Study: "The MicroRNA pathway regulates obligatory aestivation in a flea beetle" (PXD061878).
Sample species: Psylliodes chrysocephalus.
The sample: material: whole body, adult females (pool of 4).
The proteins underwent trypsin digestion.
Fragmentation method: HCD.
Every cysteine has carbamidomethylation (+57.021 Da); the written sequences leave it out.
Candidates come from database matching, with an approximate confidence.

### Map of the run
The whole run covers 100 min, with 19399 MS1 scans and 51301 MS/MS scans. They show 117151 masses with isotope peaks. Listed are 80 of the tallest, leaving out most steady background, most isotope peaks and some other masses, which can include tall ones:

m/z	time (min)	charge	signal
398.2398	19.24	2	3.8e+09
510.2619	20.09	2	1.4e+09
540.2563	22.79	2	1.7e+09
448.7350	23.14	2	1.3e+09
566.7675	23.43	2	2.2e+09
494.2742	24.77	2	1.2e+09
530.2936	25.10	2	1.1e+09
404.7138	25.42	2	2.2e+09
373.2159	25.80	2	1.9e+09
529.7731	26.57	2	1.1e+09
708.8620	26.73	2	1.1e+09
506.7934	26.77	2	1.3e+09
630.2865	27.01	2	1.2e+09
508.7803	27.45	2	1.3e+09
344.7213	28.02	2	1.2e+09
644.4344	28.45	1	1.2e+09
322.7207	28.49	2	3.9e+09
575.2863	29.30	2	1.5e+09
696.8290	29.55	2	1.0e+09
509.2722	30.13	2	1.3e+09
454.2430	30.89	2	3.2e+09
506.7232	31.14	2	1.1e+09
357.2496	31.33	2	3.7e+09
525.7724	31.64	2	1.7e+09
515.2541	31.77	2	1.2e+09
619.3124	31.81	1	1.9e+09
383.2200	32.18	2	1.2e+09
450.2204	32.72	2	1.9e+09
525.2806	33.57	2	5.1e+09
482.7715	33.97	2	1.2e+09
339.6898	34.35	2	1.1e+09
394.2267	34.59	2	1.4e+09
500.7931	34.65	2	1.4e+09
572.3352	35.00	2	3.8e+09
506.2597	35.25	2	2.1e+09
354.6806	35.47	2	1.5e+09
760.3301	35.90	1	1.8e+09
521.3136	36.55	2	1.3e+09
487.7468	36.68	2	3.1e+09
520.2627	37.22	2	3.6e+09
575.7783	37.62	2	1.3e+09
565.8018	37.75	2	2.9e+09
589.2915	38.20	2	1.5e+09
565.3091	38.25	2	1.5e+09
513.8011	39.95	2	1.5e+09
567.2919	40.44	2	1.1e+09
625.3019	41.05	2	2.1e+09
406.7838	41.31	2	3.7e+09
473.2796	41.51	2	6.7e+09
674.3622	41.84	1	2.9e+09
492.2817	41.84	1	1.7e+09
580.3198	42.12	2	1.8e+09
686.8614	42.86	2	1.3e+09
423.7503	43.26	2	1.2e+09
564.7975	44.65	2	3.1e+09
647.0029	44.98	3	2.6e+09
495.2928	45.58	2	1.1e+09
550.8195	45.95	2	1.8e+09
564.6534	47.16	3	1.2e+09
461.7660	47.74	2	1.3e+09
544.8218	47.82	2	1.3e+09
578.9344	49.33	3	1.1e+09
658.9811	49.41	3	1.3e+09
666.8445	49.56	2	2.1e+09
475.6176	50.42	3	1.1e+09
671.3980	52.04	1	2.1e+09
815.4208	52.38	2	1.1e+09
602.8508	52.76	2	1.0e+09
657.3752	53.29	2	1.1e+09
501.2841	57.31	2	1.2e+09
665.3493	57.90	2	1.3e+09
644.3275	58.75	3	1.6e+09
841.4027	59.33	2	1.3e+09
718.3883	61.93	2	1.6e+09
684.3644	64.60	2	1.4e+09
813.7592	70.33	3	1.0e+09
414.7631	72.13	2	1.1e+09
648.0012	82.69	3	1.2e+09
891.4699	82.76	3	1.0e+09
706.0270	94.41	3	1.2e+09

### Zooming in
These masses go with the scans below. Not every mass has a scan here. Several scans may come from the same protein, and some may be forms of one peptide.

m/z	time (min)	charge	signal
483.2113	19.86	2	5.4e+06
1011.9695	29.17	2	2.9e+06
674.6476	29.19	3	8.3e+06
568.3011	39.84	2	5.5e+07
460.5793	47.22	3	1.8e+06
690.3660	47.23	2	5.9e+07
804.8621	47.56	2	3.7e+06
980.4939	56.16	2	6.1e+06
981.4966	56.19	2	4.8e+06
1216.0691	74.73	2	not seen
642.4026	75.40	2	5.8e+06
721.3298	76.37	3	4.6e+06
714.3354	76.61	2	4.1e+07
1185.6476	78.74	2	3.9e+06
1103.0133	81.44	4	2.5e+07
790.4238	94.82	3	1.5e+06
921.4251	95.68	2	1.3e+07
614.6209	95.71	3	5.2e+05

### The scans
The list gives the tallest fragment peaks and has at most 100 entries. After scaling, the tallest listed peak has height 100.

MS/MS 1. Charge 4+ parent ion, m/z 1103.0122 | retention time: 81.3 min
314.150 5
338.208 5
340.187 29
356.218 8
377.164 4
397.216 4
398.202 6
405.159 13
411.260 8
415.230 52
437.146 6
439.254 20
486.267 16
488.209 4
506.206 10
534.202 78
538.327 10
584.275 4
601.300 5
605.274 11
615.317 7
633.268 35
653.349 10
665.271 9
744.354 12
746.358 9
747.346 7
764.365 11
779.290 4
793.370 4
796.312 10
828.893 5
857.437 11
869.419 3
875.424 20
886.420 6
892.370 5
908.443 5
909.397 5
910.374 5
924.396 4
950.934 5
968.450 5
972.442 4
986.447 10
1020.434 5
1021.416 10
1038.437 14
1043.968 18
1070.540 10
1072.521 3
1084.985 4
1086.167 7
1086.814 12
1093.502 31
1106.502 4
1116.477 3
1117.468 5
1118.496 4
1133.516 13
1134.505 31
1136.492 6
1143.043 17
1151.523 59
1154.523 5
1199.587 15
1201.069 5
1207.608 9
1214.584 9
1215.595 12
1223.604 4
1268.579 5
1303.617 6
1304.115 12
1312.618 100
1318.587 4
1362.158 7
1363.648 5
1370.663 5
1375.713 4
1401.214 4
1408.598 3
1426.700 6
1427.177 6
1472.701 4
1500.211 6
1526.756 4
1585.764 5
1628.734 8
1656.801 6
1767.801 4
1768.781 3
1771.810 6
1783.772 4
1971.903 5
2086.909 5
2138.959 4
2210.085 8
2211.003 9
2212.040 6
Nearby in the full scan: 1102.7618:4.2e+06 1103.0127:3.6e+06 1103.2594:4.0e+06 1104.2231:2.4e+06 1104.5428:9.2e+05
Assignments: y4 = 415.230 | y5 = 486.267 | y6 = 615.317 | y7 = 744.354 | y8 = 857.437 | y10 = 1070.540 | y11 = 1207.608 | y12 = 1370.663 | y14 = 1585.764 | y14++ = 793.370 | y15 = 1656.801 | y15++ = 828.893 | y16 = 1771.810 | y16++ = 886.420 | y17++ = 950.934 | y18 = 1971.903 | y18++ = 986.447 | y19 = 2086.909 | y19++ = 1043.968 | y20++ = 1093.502 | y21++ = 1143.043 | y22++ = 1199.587 | y24++ = 1312.618 | y24+++ = 875.424 | y25++ = 1362.158 | y25+++ = 908.443 | y26++ = 1426.700 | y27++ = 1500.211 | y29++ = 1628.734 | y29+++ = 1086.167 | b3 = 356.218 | b5 = 601.300 | b6 = 764.365 | b7 = 924.396 | b8 = 1038.437 | b9 = 1151.523 | b11 = 1408.598 | b14 = 1783.772 | y4-H2O = 397.216 | y4-NH3 = 398.202 | y20-NH3++ = 1084.985 | y24-H2O++ = 1303.617 | y24-NH3++ = 1304.115 | b3-H2O = 338.208 | b5-NH3 = 584.275 | b6-H2O = 746.358 | b6-NH3 = 747.346 | b8-H2O = 1020.434 | b8-NH3 = 1021.416 | b9-H2O = 1133.516 | b9-NH3 = 1134.505 | int PEL = 340.187 | int PCF = 405.159 | int CFE = 437.146 | int VPEL = 439.254 | int PCFE = 534.202 | int PELVV = 538.327 | int PCFEV = 633.268 | int PELVVD = 653.349
Candidate sequences:
  EILMNYCNIPCFEVPELVVDAEDANTYHNVIEEAPGNK with an M+2 precursor [99%]
Source protein: NADH dehydrogenase [ubiquinone] 1 alpha subcomplex subunit 10, mitochondrial (PSYICH_LOCUS6308, A0A9P0CRQ9)

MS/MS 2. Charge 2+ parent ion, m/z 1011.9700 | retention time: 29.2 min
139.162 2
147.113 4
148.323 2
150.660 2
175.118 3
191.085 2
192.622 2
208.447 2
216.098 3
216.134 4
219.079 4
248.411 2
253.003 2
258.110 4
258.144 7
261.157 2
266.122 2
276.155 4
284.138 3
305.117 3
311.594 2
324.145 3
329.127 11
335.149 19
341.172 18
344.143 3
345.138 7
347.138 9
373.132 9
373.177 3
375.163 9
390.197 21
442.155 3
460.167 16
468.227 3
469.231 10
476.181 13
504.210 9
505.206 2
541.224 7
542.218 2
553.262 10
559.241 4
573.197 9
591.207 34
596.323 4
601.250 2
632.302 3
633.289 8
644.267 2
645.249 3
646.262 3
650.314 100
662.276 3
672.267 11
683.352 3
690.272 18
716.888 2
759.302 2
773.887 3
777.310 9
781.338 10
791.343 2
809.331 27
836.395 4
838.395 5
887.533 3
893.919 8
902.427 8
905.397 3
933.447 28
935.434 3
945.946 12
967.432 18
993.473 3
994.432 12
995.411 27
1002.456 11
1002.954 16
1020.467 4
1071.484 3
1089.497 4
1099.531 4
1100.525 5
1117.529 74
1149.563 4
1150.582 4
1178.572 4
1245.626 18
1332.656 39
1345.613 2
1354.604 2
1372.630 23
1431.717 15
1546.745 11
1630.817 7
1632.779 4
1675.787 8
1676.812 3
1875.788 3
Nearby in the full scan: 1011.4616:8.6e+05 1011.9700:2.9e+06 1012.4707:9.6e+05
Assignments: y1 = 147.113 | y2 = 276.155 | y3 = 390.197 | y4 = 553.262 | y5 = 650.314 | y6 = 836.395 | y7 = 933.447 | y8 = 1020.467 | y9 = 1117.529 | y10 = 1245.626 | y11 = 1332.656 | y12 = 1431.717 | y13 = 1546.745 | y13++ = 773.887 | y14 = 1675.787 | y14++ = 838.395 | y15++ = 902.427 | y16++ = 945.946 | b2 = 219.079 | b3 = 347.138 | b4 = 476.181 | b5 = 591.207 | b6 = 690.272 | b7 = 777.310 | b8 = 905.397 | b9 = 1002.456 | b10 = 1089.497 | b12 = 1372.630 | b16 = 1875.788 | y2-H2O = 258.144 | y3-NH3 = 373.177 | y5-H2O = 632.302 | y5-NH3 = 633.289 | y9-H2O = 1099.531 | y15-NH3++ = 893.919 | b3-H2O = 329.127 | b5-H2O = 573.197 | b6-H2O = 672.267 | b7-H2O = 759.302 | b10-H2O = 1071.484 | b12-H2O = 1354.604 | a2 = 191.085 | a6 = 662.276 | parent-NH3++ = 1002.954 | int SQ = 216.098 | int SK = 216.134 | int QE = 258.110 | int PW = 284.138 | int EDV = 344.143 | int SQE = 345.138 | int QED = 373.132 | int PYN = 375.163 | int SQED = 460.167 | int PSPW = 468.227 | int PYNE = 504.210 | y9-H2O isotope = 1100.525
Candidate sequences:
  MSQEDVSKPSPWPYNEK with an M+1 precursor [99%]
Source protein: NADH dehydrogenase [ubiquinone] 1 alpha subcomplex subunit 10, mitochondrial (PSYICH_LOCUS6308, A0A9P0CRQ9)

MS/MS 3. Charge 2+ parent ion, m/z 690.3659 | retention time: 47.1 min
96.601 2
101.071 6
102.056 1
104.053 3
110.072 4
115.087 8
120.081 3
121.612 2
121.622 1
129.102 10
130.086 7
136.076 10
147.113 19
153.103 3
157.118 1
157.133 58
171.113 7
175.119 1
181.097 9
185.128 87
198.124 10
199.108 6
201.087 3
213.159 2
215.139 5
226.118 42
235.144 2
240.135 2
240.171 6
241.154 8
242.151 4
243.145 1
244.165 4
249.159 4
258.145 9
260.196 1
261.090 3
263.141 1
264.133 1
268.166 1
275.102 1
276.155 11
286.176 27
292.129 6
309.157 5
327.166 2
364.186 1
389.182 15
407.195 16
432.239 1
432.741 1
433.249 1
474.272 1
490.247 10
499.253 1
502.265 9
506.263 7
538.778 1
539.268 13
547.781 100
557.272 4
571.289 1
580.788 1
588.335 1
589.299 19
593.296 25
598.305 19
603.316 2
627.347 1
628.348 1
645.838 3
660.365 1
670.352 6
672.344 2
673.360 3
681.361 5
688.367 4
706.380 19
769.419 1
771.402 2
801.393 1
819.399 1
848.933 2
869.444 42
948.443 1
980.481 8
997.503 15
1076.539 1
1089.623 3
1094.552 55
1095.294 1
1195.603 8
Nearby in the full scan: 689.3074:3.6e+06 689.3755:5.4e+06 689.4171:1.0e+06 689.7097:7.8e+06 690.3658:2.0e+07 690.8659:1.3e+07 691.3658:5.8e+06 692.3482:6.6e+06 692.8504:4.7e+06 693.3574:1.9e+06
Assignments: y1 = 147.113 | y2 = 276.155 | y3 = 407.195 | y4 = 506.263 | y5 = 593.296 | y6 = 706.380 | y7 = 869.444 | y8 = 997.503 | y8++ = 499.253 | y9 = 1094.552 | y9++ = 547.781 | y10 = 1195.603 | y10++ = 598.305 | b2 = 185.128 | b3 = 286.176 | y1-H2O = 129.102 | y1-NH3 = 130.086 | y2-H2O = 258.145 | y3-H2O = 389.182 | y6-H2O = 688.367 | y8-NH3 = 980.481 | y8-H2O++ = 490.247 | y9-H2O = 1076.539 | y9-H2O++ = 538.778 | y9-NH3++ = 539.268 | y10-H2O++ = 589.299 | y11-H2O++ = 645.838 | b3-H2O = 268.166 | b7-H2O = 769.419 | a2 = 157.133 | parent-H2O++ = 681.361 | int TP-CO = 171.113 | int TP-H2O = 181.097 | int PQ-CO = 198.124 | int TP = 199.108 | int LT = 215.139 | int PQ = 226.118 | int ME = 261.090 | int QY-CO = 264.133 | int QY = 292.129 | int TPQ-H2O = 309.157 | int TPQ = 327.166 | int YLS = 364.186 | int PQYL = 502.265 | immonium Q = 101.071 | immonium E = 102.056 | immonium M = 104.053 | immonium Y = 136.076
Candidate sequences:
  ALTPQYLSVMEK [99%]
Source protein: NADH dehydrogenase [ubiquinone] 1 alpha subcomplex subunit 10, mitochondrial (PSYICH_LOCUS6308, A0A9P0CRQ9)

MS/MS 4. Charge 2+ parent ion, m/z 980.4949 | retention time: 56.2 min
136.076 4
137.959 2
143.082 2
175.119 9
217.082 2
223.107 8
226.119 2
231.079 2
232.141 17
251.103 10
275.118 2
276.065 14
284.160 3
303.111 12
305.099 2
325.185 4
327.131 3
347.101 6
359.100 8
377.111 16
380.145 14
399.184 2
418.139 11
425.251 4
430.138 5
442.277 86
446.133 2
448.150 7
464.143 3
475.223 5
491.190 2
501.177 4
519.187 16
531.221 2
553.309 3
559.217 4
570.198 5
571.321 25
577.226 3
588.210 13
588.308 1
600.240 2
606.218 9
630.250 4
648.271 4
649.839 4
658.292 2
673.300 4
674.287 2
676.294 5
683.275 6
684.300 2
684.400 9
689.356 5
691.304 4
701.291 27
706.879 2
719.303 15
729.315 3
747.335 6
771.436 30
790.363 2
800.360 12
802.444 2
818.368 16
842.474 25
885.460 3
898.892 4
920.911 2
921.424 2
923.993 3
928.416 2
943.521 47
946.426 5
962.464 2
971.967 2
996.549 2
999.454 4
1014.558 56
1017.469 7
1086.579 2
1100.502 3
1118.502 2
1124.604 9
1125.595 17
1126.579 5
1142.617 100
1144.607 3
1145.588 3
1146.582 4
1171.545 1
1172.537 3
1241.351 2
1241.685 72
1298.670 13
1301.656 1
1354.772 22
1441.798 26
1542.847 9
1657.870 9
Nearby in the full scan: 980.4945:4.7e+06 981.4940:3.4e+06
Assignments: y1 = 175.119 | y2 = 232.141 | y4 = 442.277 | y5 = 571.321 | y6 = 684.400 | y7 = 771.436 | y8 = 842.474 | y9 = 943.521 | y10 = 1014.558 | y11 = 1142.617 | y12 = 1241.685 | y13 = 1354.772 | y14 = 1441.798 | y15 = 1542.847 | y16 = 1657.870 | b2 = 143.082 | b3 = 303.111 | b4 = 418.139 | b5 = 519.187 | b6 = 606.218 | b7 = 719.303 | b8 = 818.368 | b9 = 946.426 | b10 = 1017.469 | y4-NH3 = 425.251 | y5-H2O = 553.309 | y10-H2O = 996.549 | y11-H2O = 1124.604 | y11-NH3 = 1125.595 | b5-H2O = 501.177 | b6-H2O = 588.210 | b7-H2O = 701.291 | b8-H2O = 800.360 | b9-H2O = 928.416 | b10-H2O = 999.454 | b11-H2O = 1100.502 | b12-H2O = 1171.545 | b12-NH3 = 1172.537 | a3 = 275.118 | a5 = 491.190 | a7 = 691.304 | int DT = 217.082 | int CD = 276.065 | int ACD = 347.101 | int CDT-H2O = 359.100 | int CDT = 377.111 | int ACDT = 448.150 | int CDTS = 464.143
Candidate sequences:
  AACDTSLVQATASLEPIGR [99%]
Source protein: Uncharacterized protein (PSYICH_LOCUS3173, A0A9P0G8V8)

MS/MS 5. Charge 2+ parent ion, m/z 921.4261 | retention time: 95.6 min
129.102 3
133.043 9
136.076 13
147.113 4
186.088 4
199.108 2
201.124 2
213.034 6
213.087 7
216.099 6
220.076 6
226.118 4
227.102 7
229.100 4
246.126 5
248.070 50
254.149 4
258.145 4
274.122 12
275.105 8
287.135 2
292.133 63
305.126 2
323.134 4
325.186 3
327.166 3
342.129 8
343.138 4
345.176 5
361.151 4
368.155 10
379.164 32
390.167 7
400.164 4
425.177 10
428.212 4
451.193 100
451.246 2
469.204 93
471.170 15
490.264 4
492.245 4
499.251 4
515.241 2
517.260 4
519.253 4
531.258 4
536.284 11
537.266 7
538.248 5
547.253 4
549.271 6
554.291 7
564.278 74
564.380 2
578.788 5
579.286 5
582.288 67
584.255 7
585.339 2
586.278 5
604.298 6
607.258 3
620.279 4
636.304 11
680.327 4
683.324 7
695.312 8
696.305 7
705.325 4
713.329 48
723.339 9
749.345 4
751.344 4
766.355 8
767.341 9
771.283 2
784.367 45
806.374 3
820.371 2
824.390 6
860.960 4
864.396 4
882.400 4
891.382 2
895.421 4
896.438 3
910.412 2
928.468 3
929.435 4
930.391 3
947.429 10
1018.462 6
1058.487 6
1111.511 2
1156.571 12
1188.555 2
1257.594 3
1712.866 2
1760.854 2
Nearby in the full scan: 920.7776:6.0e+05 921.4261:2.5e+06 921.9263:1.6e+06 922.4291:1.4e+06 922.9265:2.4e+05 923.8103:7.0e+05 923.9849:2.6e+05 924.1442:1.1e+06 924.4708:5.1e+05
Assignments: y2 = 292.133 | y3 = 379.164 | y4 = 492.245 | y5 = 549.271 | y6 = 636.304 | y7 = 723.339 | y8 = 824.390 | y9 = 895.421 | y10 = 1058.487 | b4 = 368.155 | b5 = 469.204 | b6 = 582.288 | b7 = 713.329 | b8 = 784.367 | b9 = 947.429 | b10 = 1018.462 | y2-H2O = 274.122 | y3-H2O = 361.151 | y5-H2O = 531.258 | y7-H2O = 705.325 | y8-H2O = 806.374 | y11-H2O = 1111.511 | b5-H2O = 451.193 | b6-H2O = 564.278 | b7-H2O = 695.312 | b7-NH3 = 696.305 | b8-H2O = 766.355 | b8-NH3 = 767.341 | b9-NH3 = 930.391 | a3 = 226.118 | a6 = 554.291 | int AN = 186.088 | int LS = 201.124 | int NT = 216.099 | int SC-CO = 220.076 | int SC = 248.070 | int SGL = 258.145 | int ANT = 287.135 | int SSGL = 345.176 | immonium C(cam) = 133.043 | immonium Y = 136.076
Candidate sequences:
  (pyro)-QAANTLMAYATSSGLSCL [99%]
Source protein: MICOS complex subunit MIC60 (PSYICH_LOCUS14393, A0A9P0D8Y2)

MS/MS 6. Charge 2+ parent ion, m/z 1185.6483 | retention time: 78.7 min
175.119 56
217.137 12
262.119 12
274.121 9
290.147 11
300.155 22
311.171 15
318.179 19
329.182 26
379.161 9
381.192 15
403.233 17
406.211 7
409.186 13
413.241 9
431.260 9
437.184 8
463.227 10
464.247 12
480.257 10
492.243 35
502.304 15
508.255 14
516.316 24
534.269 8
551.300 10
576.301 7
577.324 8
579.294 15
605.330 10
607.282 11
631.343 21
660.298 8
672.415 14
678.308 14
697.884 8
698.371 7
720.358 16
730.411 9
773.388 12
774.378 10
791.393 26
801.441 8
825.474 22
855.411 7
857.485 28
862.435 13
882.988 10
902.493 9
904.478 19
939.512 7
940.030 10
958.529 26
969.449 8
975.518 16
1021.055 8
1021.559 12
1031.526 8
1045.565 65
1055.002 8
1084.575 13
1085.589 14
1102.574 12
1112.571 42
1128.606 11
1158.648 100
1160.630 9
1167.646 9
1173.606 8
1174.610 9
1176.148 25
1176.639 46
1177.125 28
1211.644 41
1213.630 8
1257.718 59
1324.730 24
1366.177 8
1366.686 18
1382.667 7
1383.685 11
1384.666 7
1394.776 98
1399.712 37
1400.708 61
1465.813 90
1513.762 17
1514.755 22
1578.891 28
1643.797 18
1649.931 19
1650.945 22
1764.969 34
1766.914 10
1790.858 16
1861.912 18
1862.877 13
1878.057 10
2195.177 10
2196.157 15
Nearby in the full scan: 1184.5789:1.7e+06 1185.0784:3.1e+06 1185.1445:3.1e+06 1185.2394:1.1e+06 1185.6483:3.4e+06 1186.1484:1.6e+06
Assignments: y1 = 175.119 | y2 = 290.147 | y3 = 403.233 | y4 = 516.316 | y6 = 672.415 | y8 = 857.485 | y9 = 958.529 | y10 = 1045.565 | y11 = 1158.648 | y12 = 1257.718 | y13 = 1394.776 | y13++ = 697.884 | y14 = 1465.813 | y15 = 1578.891 | y16 = 1649.931 | y16++ = 825.474 | y17 = 1764.969 | y17++ = 882.988 | y18 = 1878.057 | y19++ = 1021.055 | y21++ = 1128.606 | b3 = 329.182 | b4 = 492.243 | b5 = 605.330 | b6 = 720.358 | b7 = 791.393 | b8 = 904.478 | b9 = 975.518 | b10 = 1112.571 | b11 = 1211.644 | b12 = 1324.730 | b21 = 2195.177 | b3-H2O = 311.171 | b7-H2O = 773.388 | b7-NH3 = 774.378 | a10 = 1084.575 | parent-H2O++ = 1176.148 | parent-NH3++ = 1176.639 | int IDA = 300.155 | int SQY = 379.161 | int IDAL = 413.241 | y19++ isotope = 1021.559 | y16 isotope = 1650.945
Candidate sequences:
  LSQYIDALAHVLSTGQGVILDR with an M+1 precursor [99%]
Source protein: NADH dehydrogenase [ubiquinone] 1 alpha subcomplex subunit 10, mitochondrial (PSYICH_LOCUS6308, A0A9P0CRQ9)

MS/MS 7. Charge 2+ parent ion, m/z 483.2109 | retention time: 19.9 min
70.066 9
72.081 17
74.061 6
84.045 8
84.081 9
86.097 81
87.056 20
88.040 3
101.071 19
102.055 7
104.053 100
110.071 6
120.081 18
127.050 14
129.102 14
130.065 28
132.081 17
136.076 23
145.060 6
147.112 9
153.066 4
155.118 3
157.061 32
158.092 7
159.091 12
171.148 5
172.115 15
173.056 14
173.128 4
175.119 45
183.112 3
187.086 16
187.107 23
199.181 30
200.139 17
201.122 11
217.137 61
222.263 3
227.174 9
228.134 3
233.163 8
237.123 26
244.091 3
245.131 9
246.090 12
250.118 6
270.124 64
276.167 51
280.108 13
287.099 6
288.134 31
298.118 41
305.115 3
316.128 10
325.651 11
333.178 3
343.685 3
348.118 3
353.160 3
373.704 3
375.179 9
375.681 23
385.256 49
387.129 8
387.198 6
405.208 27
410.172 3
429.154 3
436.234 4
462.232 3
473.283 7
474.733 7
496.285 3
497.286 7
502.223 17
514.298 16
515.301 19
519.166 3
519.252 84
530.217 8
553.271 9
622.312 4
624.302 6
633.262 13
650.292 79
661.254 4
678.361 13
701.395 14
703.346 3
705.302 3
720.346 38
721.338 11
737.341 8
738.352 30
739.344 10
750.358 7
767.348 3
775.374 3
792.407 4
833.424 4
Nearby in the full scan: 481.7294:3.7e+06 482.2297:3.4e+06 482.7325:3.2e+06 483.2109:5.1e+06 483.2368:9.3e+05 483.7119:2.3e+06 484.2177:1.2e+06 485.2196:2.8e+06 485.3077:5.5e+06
Assignments: y1 = 175.119 | y2 = 276.167 | y3 = 405.208 | y4 = 519.252 | y5 = 650.292 | y5++ = 325.651 | b2 = 316.128 | y1-NH3 = 158.092 | y3-H2O = 387.198 | y4-NH3 = 502.223 | y5-NH3 = 633.262 | y6-NH3++ = 410.172 | b2-H2O = 298.118 | a1 = 102.055 | a2 = 288.134 | immonium T = 74.061 | immonium E-H2O = 84.045 | immonium N = 87.056 | immonium M = 104.053 | immonium W = 159.091
Candidate sequences:
  EWMNETR [99%]
Source protein: MICOS complex subunit MIC60 (PSYICH_LOCUS14393, A0A9P0D8Y2)

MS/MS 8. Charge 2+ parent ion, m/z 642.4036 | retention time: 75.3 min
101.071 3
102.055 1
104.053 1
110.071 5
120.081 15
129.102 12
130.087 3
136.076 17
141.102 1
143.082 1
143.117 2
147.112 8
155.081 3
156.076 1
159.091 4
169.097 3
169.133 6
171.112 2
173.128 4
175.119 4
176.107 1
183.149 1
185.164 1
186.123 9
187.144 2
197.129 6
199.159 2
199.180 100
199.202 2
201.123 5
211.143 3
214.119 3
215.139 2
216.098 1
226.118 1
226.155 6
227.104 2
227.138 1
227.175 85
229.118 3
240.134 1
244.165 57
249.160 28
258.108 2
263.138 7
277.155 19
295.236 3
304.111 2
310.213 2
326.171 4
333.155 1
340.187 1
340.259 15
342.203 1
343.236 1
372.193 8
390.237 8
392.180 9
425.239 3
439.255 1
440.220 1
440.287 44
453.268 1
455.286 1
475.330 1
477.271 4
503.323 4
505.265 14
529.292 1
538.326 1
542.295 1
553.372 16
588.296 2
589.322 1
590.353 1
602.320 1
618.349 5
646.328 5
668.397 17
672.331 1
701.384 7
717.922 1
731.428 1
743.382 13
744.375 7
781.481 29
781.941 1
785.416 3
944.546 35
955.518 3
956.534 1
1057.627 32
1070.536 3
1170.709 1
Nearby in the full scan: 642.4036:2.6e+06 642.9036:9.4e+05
Assignments: y1 = 147.112 | y2 = 244.165 | y3 = 343.236 | y4 = 440.287 | y5 = 553.372 | y6 = 668.397 | y7 = 781.481 | y8 = 944.546 | y9 = 1057.627 | y10 = 1170.709 | b2 = 227.175 | b3 = 340.259 | b4 = 503.323 | b6 = 731.428 | y1-H2O = 129.102 | y1-NH3 = 130.087 | y2-H2O = 226.155 | y2-NH3 = 227.138 | a2 = 199.180 | a4 = 475.330 | int PV-CO = 169.133 | int IP-CO = 183.149 | int PV = 197.129 | int LD-CO = 201.123 | int IP = 211.143 | int LD = 229.118 | int IY-CO = 249.160 | int IY = 277.155 | int IPV = 310.213 | int DIP = 326.171 | int LDI = 342.203 | int IIY = 390.237 | int YLD = 392.180 | int DIPV = 425.239 | int LDIP = 439.255 | int IYLD = 505.265 | immonium Y = 136.076
Candidate sequences:
  LIIYLDIPVPK [99%]
Source protein: NADH dehydrogenase [ubiquinone] 1 alpha subcomplex subunit 10, mitochondrial (PSYICH_LOCUS6308, A0A9P0CRQ9)

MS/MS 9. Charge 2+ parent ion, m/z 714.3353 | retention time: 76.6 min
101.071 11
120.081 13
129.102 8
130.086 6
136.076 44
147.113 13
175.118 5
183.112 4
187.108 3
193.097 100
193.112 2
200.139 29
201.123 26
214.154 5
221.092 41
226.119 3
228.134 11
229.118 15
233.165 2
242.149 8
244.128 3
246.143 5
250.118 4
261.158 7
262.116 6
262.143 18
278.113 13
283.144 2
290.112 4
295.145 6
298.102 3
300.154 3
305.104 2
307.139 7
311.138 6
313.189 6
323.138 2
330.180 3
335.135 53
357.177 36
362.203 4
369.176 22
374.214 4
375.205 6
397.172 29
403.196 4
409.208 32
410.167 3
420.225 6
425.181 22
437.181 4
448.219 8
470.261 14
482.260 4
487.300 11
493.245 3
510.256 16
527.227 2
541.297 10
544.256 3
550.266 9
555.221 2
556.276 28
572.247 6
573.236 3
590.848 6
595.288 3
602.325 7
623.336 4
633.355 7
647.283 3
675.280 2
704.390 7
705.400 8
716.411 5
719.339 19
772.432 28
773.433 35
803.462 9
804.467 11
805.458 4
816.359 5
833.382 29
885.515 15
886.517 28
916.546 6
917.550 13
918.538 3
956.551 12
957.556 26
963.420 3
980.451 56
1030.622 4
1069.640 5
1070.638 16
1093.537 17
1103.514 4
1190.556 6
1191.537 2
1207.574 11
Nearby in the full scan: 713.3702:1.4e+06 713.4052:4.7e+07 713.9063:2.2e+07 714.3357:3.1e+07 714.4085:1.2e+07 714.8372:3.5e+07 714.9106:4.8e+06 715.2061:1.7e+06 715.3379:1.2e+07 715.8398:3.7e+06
Assignments: y1 = 147.113 | y2 = 262.143 | y3 = 409.208 | y4 = 556.276 | y5 = 719.339 | y6 = 833.382 | y7 = 980.451 | y8 = 1093.537 | y9 = 1207.574 | b2 = 221.092 | b3 = 335.135 | b4 = 448.219 | b5 = 595.288 | y1-H2O = 129.102 | y1-NH3 = 130.086 | y2-H2O = 244.128 | y6-NH3 = 816.359 | y7-NH3 = 963.420 | y9-NH3 = 1190.556 | a2 = 193.097 | a3 = 307.139 | a4 = 420.225 | int NL-CO = 200.139 | int NL = 228.134 | int LF-CO = 233.165 | int YN-CO = 250.118 | int LF = 261.158 | int FN = 262.116 | int YN = 278.113 | int YF-CO = 283.144 | int FF = 295.145 | int YF = 311.138 | int NLF = 375.205 | int FNY = 425.181 | int FNYF = 572.247 | int YFFD = 573.236 | immonium F = 120.081 | immonium Y = 136.076
Candidate sequences:
  GYNLFNYFFDK [99%]
Source protein: NADH dehydrogenase [ubiquinone] 1 alpha subcomplex subunit 10, mitochondrial (PSYICH_LOCUS6308, A0A9P0CRQ9)
Looks chimeric with: DIQLALGLDLQAR/2 at m/z 713.41, with y1 = 175.118 | b2 = 229.118 | b3 = 357.177 | y3 = 374.214 | b4 = 470.261 | y4 = 487.300 | b5 = 541.297 | y5 = 602.325 | y7 = 772.432 | y8 = 885.515 | y9 = 956.551 | y10 = 1069.640

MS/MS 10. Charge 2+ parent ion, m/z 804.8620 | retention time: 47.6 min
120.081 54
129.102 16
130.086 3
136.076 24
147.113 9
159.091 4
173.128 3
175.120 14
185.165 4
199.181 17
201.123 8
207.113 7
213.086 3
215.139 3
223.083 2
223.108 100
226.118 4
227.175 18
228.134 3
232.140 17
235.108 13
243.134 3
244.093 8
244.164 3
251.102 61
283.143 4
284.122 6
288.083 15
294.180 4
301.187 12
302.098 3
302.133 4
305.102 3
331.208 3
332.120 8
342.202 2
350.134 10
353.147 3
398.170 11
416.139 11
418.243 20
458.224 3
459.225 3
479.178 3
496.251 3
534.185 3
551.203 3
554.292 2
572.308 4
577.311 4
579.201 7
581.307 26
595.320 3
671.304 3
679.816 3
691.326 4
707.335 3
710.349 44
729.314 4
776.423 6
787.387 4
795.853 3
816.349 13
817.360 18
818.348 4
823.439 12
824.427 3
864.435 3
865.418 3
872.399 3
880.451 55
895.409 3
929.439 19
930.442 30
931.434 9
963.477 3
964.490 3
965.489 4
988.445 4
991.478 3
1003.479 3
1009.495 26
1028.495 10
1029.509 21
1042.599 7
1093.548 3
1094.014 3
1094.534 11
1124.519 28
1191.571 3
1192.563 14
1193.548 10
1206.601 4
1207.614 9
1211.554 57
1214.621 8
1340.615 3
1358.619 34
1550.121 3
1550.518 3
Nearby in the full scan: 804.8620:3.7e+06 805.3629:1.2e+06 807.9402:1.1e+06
Assignments: y1 = 175.120 | y2 = 232.140 | y3 = 331.208 | y4 = 418.243 | y5 = 581.307 | y6 = 710.349 | y7 = 823.439 | y8 = 880.451 | y9 = 1009.495 | y10 = 1124.519 | y11 = 1211.554 | y12 = 1358.619 | y12++ = 679.816 | b2 = 251.102 | b3 = 398.170 | y9-H2O = 991.478 | y9-H2O++ = 496.251 | y11-H2O = 1193.548 | y12-H2O = 1340.615 | y12-NH3++ = 671.304 | a2 = 223.108 | parent-H2O++ = 795.853 | int FS-CO = 207.113 | int IE-CO = 215.139 | int FS = 235.108 | int IE = 243.134 | int DEG = 302.098 | int FSD = 350.134 | int FSDE = 479.178 | immonium F = 120.081 | immonium Y = 136.076
Candidate sequences:
  SYFSDEGIEYSVGR [99%]
Source protein: Glucosylceramidase (PSYICH_LOCUS2525, A0A9P0CNC2)

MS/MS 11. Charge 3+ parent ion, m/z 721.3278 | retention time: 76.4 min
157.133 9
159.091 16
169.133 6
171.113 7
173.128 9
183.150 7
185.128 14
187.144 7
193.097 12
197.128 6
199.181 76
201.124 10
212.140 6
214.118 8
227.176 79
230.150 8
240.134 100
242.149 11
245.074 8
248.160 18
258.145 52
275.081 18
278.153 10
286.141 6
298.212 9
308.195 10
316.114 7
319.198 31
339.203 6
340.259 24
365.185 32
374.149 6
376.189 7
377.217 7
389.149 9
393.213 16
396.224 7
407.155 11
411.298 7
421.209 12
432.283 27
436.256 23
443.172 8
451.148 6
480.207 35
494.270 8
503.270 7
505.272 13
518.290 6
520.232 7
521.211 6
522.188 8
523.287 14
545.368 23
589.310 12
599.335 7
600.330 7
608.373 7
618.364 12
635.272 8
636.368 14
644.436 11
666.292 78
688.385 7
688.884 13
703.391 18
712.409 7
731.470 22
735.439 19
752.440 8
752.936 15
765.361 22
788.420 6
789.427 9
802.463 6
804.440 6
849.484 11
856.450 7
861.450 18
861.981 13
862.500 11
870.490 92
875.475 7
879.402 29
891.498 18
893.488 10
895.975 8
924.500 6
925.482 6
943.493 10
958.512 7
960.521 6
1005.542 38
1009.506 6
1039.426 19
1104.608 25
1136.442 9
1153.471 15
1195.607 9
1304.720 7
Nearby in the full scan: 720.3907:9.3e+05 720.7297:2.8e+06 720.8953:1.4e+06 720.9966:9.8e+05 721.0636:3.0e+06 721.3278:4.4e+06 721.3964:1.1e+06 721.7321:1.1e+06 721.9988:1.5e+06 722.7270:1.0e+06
Assignments: y2 = 278.153 | y3 = 365.185 | y4 = 480.207 | y5 = 666.292 | y6 = 765.361 | y7 = 879.402 | y8 = 1039.426 | y9 = 1153.471 | b2 = 227.176 | b3 = 340.259 | b4 = 411.298 | y9-NH3 = 1136.442 | a2 = 199.181 | int LAG = 242.149 | int LLA = 298.212 | int CNV = 374.149 | int AGYD = 407.155 | int GYDD = 451.148 | immonium W = 159.091
Candidate sequences:
  LLLAGYDDFNCNVWDSMK with an M+1 precursor [98%]
Source protein: Uncharacterized protein (PSYICH_LOCUS3173, A0A9P0G8V8)

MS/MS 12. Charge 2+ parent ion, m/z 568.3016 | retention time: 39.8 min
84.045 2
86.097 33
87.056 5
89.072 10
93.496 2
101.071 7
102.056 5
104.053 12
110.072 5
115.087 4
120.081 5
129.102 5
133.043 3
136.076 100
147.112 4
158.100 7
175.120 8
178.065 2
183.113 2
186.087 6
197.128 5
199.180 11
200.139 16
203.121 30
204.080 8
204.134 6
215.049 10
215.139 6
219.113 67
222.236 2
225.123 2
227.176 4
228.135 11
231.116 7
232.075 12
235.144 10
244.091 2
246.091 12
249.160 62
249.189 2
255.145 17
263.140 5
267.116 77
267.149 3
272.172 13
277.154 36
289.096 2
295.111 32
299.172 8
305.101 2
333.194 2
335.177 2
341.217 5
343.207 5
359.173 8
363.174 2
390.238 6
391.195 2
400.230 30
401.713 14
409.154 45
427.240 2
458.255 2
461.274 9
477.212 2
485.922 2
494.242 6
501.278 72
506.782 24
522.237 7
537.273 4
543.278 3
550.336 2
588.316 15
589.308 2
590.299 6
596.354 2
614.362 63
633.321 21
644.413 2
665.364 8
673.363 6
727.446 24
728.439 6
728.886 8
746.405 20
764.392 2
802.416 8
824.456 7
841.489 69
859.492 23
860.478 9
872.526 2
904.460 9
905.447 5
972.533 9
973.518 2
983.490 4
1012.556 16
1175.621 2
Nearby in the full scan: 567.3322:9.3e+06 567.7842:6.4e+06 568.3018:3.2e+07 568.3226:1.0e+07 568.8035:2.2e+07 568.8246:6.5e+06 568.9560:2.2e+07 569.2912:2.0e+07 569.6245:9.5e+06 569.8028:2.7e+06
Assignments: y1 = 175.120 | y2 = 272.172 | y3 = 343.207 | y4 = 400.230 | y5 = 501.278 | y6 = 614.362 | y7 = 727.446 | y8 = 841.489 | y9 = 972.533 | b2 = 295.111 | b3 = 409.154 | b4 = 522.237 | y2-NH3 = 255.145 | y6-H2O = 596.354 | y6-NH3++ = 299.172 | y8-NH3 = 824.456 | a2 = 267.116 | a4 = 494.242 | int LT-H2O = 197.128 | int LL-CO = 199.180 | int NL-CO = 200.139 | int LT = 215.139 | int LL = 227.176 | int NL = 228.135 | int MN = 246.091 | int NLL = 341.217 | int MNL = 359.173 | immonium L/I = 86.097 | immonium N = 87.056 | immonium M = 104.053 | immonium Y = 136.076
Candidate sequences:
  YMNLLTGAPR [99%]
Source protein: MICOS complex subunit MIC60 (PSYICH_LOCUS14393, A0A9P0D8Y2)
Looks chimeric with: ACQGIYPLHDVYIR/3 at m/z 568.96, with b2 = 232.075 | y4 = 550.336 | y5 = 665.364 | y6 = 802.416 | y8 = 1012.556 | y9 = 1175.621

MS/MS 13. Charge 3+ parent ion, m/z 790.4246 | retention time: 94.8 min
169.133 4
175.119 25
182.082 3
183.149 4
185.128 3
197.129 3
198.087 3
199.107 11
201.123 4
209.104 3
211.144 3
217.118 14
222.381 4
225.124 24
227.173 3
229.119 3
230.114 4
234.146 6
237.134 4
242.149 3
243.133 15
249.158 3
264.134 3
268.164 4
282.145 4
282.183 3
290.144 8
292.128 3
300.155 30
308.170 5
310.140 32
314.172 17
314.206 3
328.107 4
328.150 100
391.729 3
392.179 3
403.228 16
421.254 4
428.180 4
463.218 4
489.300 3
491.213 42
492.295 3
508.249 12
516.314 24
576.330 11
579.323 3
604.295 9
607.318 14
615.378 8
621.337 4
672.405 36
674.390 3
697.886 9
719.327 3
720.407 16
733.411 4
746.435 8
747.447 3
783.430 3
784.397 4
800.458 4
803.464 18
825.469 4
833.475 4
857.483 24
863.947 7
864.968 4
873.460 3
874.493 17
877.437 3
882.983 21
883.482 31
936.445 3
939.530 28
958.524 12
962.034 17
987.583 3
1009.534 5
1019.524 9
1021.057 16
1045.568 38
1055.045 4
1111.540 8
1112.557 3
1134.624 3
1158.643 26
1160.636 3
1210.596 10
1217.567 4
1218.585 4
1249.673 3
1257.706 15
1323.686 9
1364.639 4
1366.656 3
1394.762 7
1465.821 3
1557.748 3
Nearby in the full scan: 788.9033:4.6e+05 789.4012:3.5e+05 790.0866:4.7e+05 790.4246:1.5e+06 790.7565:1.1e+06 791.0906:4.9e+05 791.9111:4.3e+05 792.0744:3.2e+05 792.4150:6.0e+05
Assignments: y1 = 175.119 | y2 = 290.144 | y3 = 403.228 | y4 = 516.314 | y5 = 615.378 | y6 = 672.405 | y7 = 800.458 | y8 = 857.483 | y9 = 958.524 | y10 = 1045.568 | y11 = 1158.643 | y12 = 1257.706 | y13 = 1394.762 | y13++ = 697.886 | y14 = 1465.821 | y14++ = 733.411 | y16++ = 825.469 | y17++ = 882.983 | y18++ = 939.530 | y19++ = 1021.057 | b2 = 201.123 | b10 = 1112.557 | y7-NH3 = 783.430 | y7-H2O++ = 391.729 | int IDA = 300.155 | int AHV = 308.170 | int YID = 392.179 | int LAHV = 421.254 | int YIDA = 463.218 | y17++ isotope = 883.482
Candidate sequences:
  LSQYIDALAHVLSTGQGVILDR [90%]
Source protein: NADH dehydrogenase [ubiquinone] 1 alpha subcomplex subunit 10, mitochondrial (PSYICH_LOCUS6308, A0A9P0CRQ9)

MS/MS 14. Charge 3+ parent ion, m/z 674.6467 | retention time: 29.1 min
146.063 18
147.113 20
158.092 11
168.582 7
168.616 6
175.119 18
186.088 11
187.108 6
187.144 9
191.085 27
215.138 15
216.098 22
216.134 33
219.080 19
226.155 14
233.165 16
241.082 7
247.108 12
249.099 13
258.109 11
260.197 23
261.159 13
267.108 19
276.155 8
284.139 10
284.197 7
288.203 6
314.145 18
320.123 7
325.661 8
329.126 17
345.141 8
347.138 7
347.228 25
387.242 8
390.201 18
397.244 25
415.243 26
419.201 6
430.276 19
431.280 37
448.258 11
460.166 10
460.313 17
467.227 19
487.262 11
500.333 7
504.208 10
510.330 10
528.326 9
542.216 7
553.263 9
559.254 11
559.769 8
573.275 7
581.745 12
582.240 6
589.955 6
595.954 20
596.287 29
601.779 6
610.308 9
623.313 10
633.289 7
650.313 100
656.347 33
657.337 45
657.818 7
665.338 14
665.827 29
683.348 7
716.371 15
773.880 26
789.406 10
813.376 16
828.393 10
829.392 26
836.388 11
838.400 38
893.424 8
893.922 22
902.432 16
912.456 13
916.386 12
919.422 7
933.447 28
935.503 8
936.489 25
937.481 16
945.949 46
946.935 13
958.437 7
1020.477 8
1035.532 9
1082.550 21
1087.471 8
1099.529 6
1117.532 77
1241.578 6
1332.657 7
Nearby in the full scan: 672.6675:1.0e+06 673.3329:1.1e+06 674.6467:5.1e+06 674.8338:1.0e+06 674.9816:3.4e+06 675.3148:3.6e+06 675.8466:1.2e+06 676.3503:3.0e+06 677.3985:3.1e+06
Assignments: y1 = 147.113 | y2 = 276.155 | y3 = 390.201 | y4 = 553.263 | y5 = 650.313 | y5++ = 325.661 | y6 = 836.388 | y7 = 933.447 | y7++ = 467.227 | y8 = 1020.477 | y9 = 1117.532 | y10++ = 623.313 | y11 = 1332.657 | y12++ = 716.371 | y13++ = 773.880 | y14++ = 838.400 | y15++ = 902.432 | y16++ = 945.949 | b2 = 219.080 | b3 = 347.138 | y5-NH3 = 633.289 | y9-H2O = 1099.529 | y14-H2O++ = 829.392 | y15-H2O++ = 893.424 | y15-NH3++ = 893.922 | b3-H2O = 329.126 | a2 = 191.085 | int SQE = 345.141 | int SQED = 460.166 | int PYNE = 504.208
Candidate sequences:
  MSQEDVSKPSPWPYNEK [99%]
Source protein: NADH dehydrogenase [ubiquinone] 1 alpha subcomplex subunit 10, mitochondrial (PSYICH_LOCUS6308, A0A9P0CRQ9)
Looks chimeric with: EHGLVFMETSAK/2 at m/z 674.83, with b2 = 267.108 | b6 = 683.348 | y7 = 813.376 | y8 = 912.456 | y10 = 1082.550

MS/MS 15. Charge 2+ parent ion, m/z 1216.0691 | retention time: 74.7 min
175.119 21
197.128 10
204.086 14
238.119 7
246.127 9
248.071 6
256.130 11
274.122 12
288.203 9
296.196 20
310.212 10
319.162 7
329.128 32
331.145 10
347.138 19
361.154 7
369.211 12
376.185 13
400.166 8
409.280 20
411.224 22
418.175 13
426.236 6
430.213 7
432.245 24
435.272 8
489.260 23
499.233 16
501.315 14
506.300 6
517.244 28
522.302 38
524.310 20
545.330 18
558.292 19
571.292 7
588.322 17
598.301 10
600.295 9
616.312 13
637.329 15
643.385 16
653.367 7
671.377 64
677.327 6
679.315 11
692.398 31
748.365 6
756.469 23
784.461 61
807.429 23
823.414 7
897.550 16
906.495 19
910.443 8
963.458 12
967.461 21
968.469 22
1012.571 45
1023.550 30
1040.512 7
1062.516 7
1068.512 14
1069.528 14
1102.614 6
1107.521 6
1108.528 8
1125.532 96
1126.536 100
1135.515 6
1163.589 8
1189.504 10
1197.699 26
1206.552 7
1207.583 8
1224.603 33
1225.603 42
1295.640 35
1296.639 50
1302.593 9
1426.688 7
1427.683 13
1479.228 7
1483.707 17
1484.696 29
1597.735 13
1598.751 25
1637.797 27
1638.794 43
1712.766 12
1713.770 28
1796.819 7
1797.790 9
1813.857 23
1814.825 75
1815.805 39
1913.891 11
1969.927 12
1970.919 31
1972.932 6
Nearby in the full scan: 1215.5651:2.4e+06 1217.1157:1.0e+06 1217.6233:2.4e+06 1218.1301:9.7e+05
Assignments: y1 = 175.119 | y2 = 288.203 | y3 = 435.272 | y4 = 522.302 | y5 = 637.329 | y6 = 823.414 | y7 = 910.443 | y8 = 967.461 | y9 = 1068.512 | y10 = 1125.532 | y11 = 1224.603 | y12 = 1295.640 | y13 = 1426.688 | y14 = 1483.707 | y15 = 1598.751 | y16 = 1713.770 | y17 = 1814.825 | y18 = 1913.891 | y19 = 1970.919 | b3 = 347.138 | b5 = 517.244 | b6 = 616.312 | y10-H2O = 1107.521 | y10-NH3 = 1108.528 | y11-NH3 = 1207.583 | y17-H2O = 1796.819 | y17-NH3 = 1797.790 | b3-H2O = 329.128 | b5-H2O = 499.233 | b6-H2O = 598.301 | b12-NH3 = 1189.504 | a6 = 588.322 | parent-H2O++ = 1206.552 | int CLG = 331.145 | int SCL = 361.154 | int SCLG = 418.175 | int CLGV = 430.213 | y8 isotope = 968.469 | y10 isotope = 1126.536 | y11 isotope = 1225.603 | y12 isotope = 1296.639 | y13 isotope = 1427.683
Candidate sequences:
  VSCLGVTDN(deam)GMAVGTGSWDSFLR with an M+1 precursor [55%]
  VSCLGVTDNGMAVGTGSWDSFLR with an M+2 precursor [35%]
A deamidated peptide is hard to tell from a heavier isotope of the unmodified one.
Source protein: Uncharacterized protein (PSYICH_LOCUS3173, A0A9P0G8V8)

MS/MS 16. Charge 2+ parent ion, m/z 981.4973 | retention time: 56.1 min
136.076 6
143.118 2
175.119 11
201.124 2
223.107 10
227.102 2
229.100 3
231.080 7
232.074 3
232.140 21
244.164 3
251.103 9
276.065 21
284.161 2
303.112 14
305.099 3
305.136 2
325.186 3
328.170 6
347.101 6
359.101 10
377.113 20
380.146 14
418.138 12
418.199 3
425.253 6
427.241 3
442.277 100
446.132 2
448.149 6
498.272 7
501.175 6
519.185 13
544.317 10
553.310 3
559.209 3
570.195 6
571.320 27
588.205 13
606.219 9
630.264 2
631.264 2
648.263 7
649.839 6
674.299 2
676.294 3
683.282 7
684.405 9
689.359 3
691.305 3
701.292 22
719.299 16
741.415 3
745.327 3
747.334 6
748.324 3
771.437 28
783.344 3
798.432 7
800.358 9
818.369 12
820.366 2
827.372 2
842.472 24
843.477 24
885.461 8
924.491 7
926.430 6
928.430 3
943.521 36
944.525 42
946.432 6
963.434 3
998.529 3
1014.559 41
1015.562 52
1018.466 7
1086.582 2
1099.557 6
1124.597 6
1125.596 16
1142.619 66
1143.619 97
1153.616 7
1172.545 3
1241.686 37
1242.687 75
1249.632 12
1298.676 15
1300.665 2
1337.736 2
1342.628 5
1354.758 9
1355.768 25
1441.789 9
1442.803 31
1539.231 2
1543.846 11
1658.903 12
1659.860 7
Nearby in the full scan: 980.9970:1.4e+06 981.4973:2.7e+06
Assignments: y1 = 175.119 | y2 = 232.140 | y4 = 442.277 | y5 = 571.320 | y6 = 684.405 | y7 = 771.437 | y8 = 842.472 | y9 = 943.521 | y10 = 1014.559 | y11 = 1142.619 | y12 = 1241.686 | y13 = 1354.758 | y14 = 1441.789 | b3 = 303.112 | b4 = 418.138 | b5 = 519.185 | b6 = 606.219 | b7 = 719.299 | b8 = 818.369 | b9 = 946.432 | y4-NH3 = 425.253 | y5-H2O = 553.310 | y11-H2O = 1124.597 | y11-NH3 = 1125.596 | y13-NH3 = 1337.736 | b5-H2O = 501.175 | b6-H2O = 588.205 | b7-H2O = 701.292 | b8-H2O = 800.358 | a7 = 691.305 | int SL = 201.124 | int EP = 227.102 | int AC = 232.074 | int CD = 276.065 | int ACD = 347.101 | int CDT-H2O = 359.101 | int CDT = 377.113 | int ACDT = 448.149 | y8 isotope = 843.477 | y9 isotope = 944.525 | y10 isotope = 1015.562 | y11 isotope = 1143.619 | y12 isotope = 1242.687 | y13 isotope = 1355.768 | y14 isotope = 1442.803
Candidate sequences:
  AACDTSLVQATASLEPIGR with an M+2 precursor [99%]
Source protein: Uncharacterized protein (PSYICH_LOCUS3173, A0A9P0G8V8)

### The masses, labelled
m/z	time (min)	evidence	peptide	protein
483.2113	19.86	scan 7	EWMNETR	MICOS complex subunit MIC60 (A0A9P0D8Y2)
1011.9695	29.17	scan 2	MSQEDVSKPSPWPYNEK with an M+1 precursor	NADH dehydrogenase [ubiquinone] 1 alpha subcomplex subunit 10, mitochondrial (A0A9P0CRQ9)
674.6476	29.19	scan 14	MSQEDVSKPSPWPYNEK	NADH dehydrogenase [ubiquinone] 1 alpha subcomplex subunit 10, mitochondrial (A0A9P0CRQ9)
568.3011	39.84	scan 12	YMNLLTGAPR	MICOS complex subunit MIC60 (A0A9P0D8Y2)
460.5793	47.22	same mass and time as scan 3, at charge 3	ALTPQYLSVMEK	NADH dehydrogenase [ubiquinone] 1 alpha subcomplex subunit 10, mitochondrial (A0A9P0CRQ9)
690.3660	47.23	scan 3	ALTPQYLSVMEK	NADH dehydrogenase [ubiquinone] 1 alpha subcomplex subunit 10, mitochondrial (A0A9P0CRQ9)
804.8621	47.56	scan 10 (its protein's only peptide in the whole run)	SYFSDEGIEYSVGR	Glucosylceramidase (A0A9P0CNC2) (rests on one peptide)
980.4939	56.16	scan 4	AACDTSLVQATASLEPIGR	Uncharacterized protein (A0A9P0G8V8)
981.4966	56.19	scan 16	AACDTSLVQATASLEPIGR with an M+2 precursor	Uncharacterized protein (A0A9P0G8V8)
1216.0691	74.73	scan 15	VSCLGVTDN(deam)GMAVGTGSWDSFLR with an M+1 precursor (uncertain)	Uncharacterized protein (A0A9P0G8V8)
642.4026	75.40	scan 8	LIIYLDIPVPK	NADH dehydrogenase [ubiquinone] 1 alpha subcomplex subunit 10, mitochondrial (A0A9P0CRQ9)
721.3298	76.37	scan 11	LLLAGYDDFNCNVWDSMK with an M+1 precursor	Uncharacterized protein (A0A9P0G8V8)
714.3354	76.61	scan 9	GYNLFNYFFDK	NADH dehydrogenase [ubiquinone] 1 alpha subcomplex subunit 10, mitochondrial (A0A9P0CRQ9)
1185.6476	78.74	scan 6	LSQYIDALAHVLSTGQGVILDR with an M+1 precursor	NADH dehydrogenase [ubiquinone] 1 alpha subcomplex subunit 10, mitochondrial (A0A9P0CRQ9)
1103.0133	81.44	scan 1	EILMNYCNIPCFEVPELVVDAEDANTYHNVIEEAPGNK with an M+2 precursor	NADH dehydrogenase [ubiquinone] 1 alpha subcomplex subunit 10, mitochondrial (A0A9P0CRQ9)
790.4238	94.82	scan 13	LSQYIDALAHVLSTGQGVILDR	NADH dehydrogenase [ubiquinone] 1 alpha subcomplex subunit 10, mitochondrial (A0A9P0CRQ9)
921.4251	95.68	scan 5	(pyro)-QAANTLMAYATSSGLSCL	MICOS complex subunit MIC60 (A0A9P0D8Y2)
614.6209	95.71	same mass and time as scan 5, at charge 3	(pyro)-QAANTLMAYATSSGLSCL	MICOS complex subunit MIC60 (A0A9P0D8Y2)

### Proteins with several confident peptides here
- Scans 1, 2, 3, 6, 8, 9, 13 and 14: 6 peptides of NADH dehydrogenase [ubiquinone] 1 alpha subcomplex subunit 10, mitochondrial (PSYICH_LOCUS6308, A0A9P0CRQ9). These scans cover residues 40-67, 162-183, 225-235, 253-264 and 336-373 of its 407 residues.
- Scans 4, 11, 15 and 16: 3 peptides of Uncharacterized protein (PSYICH_LOCUS3173, A0A9P0G8V8). These scans cover residues 24-42, 284-301 and 315-337 of its 340 residues.
- Scans 5, 7 and 12: 3 peptides of MICOS complex subunit MIC60 (PSYICH_LOCUS14393, A0A9P0D8Y2). These scans cover residues 679-688, 693-699 and 706-723 of its 723 residues.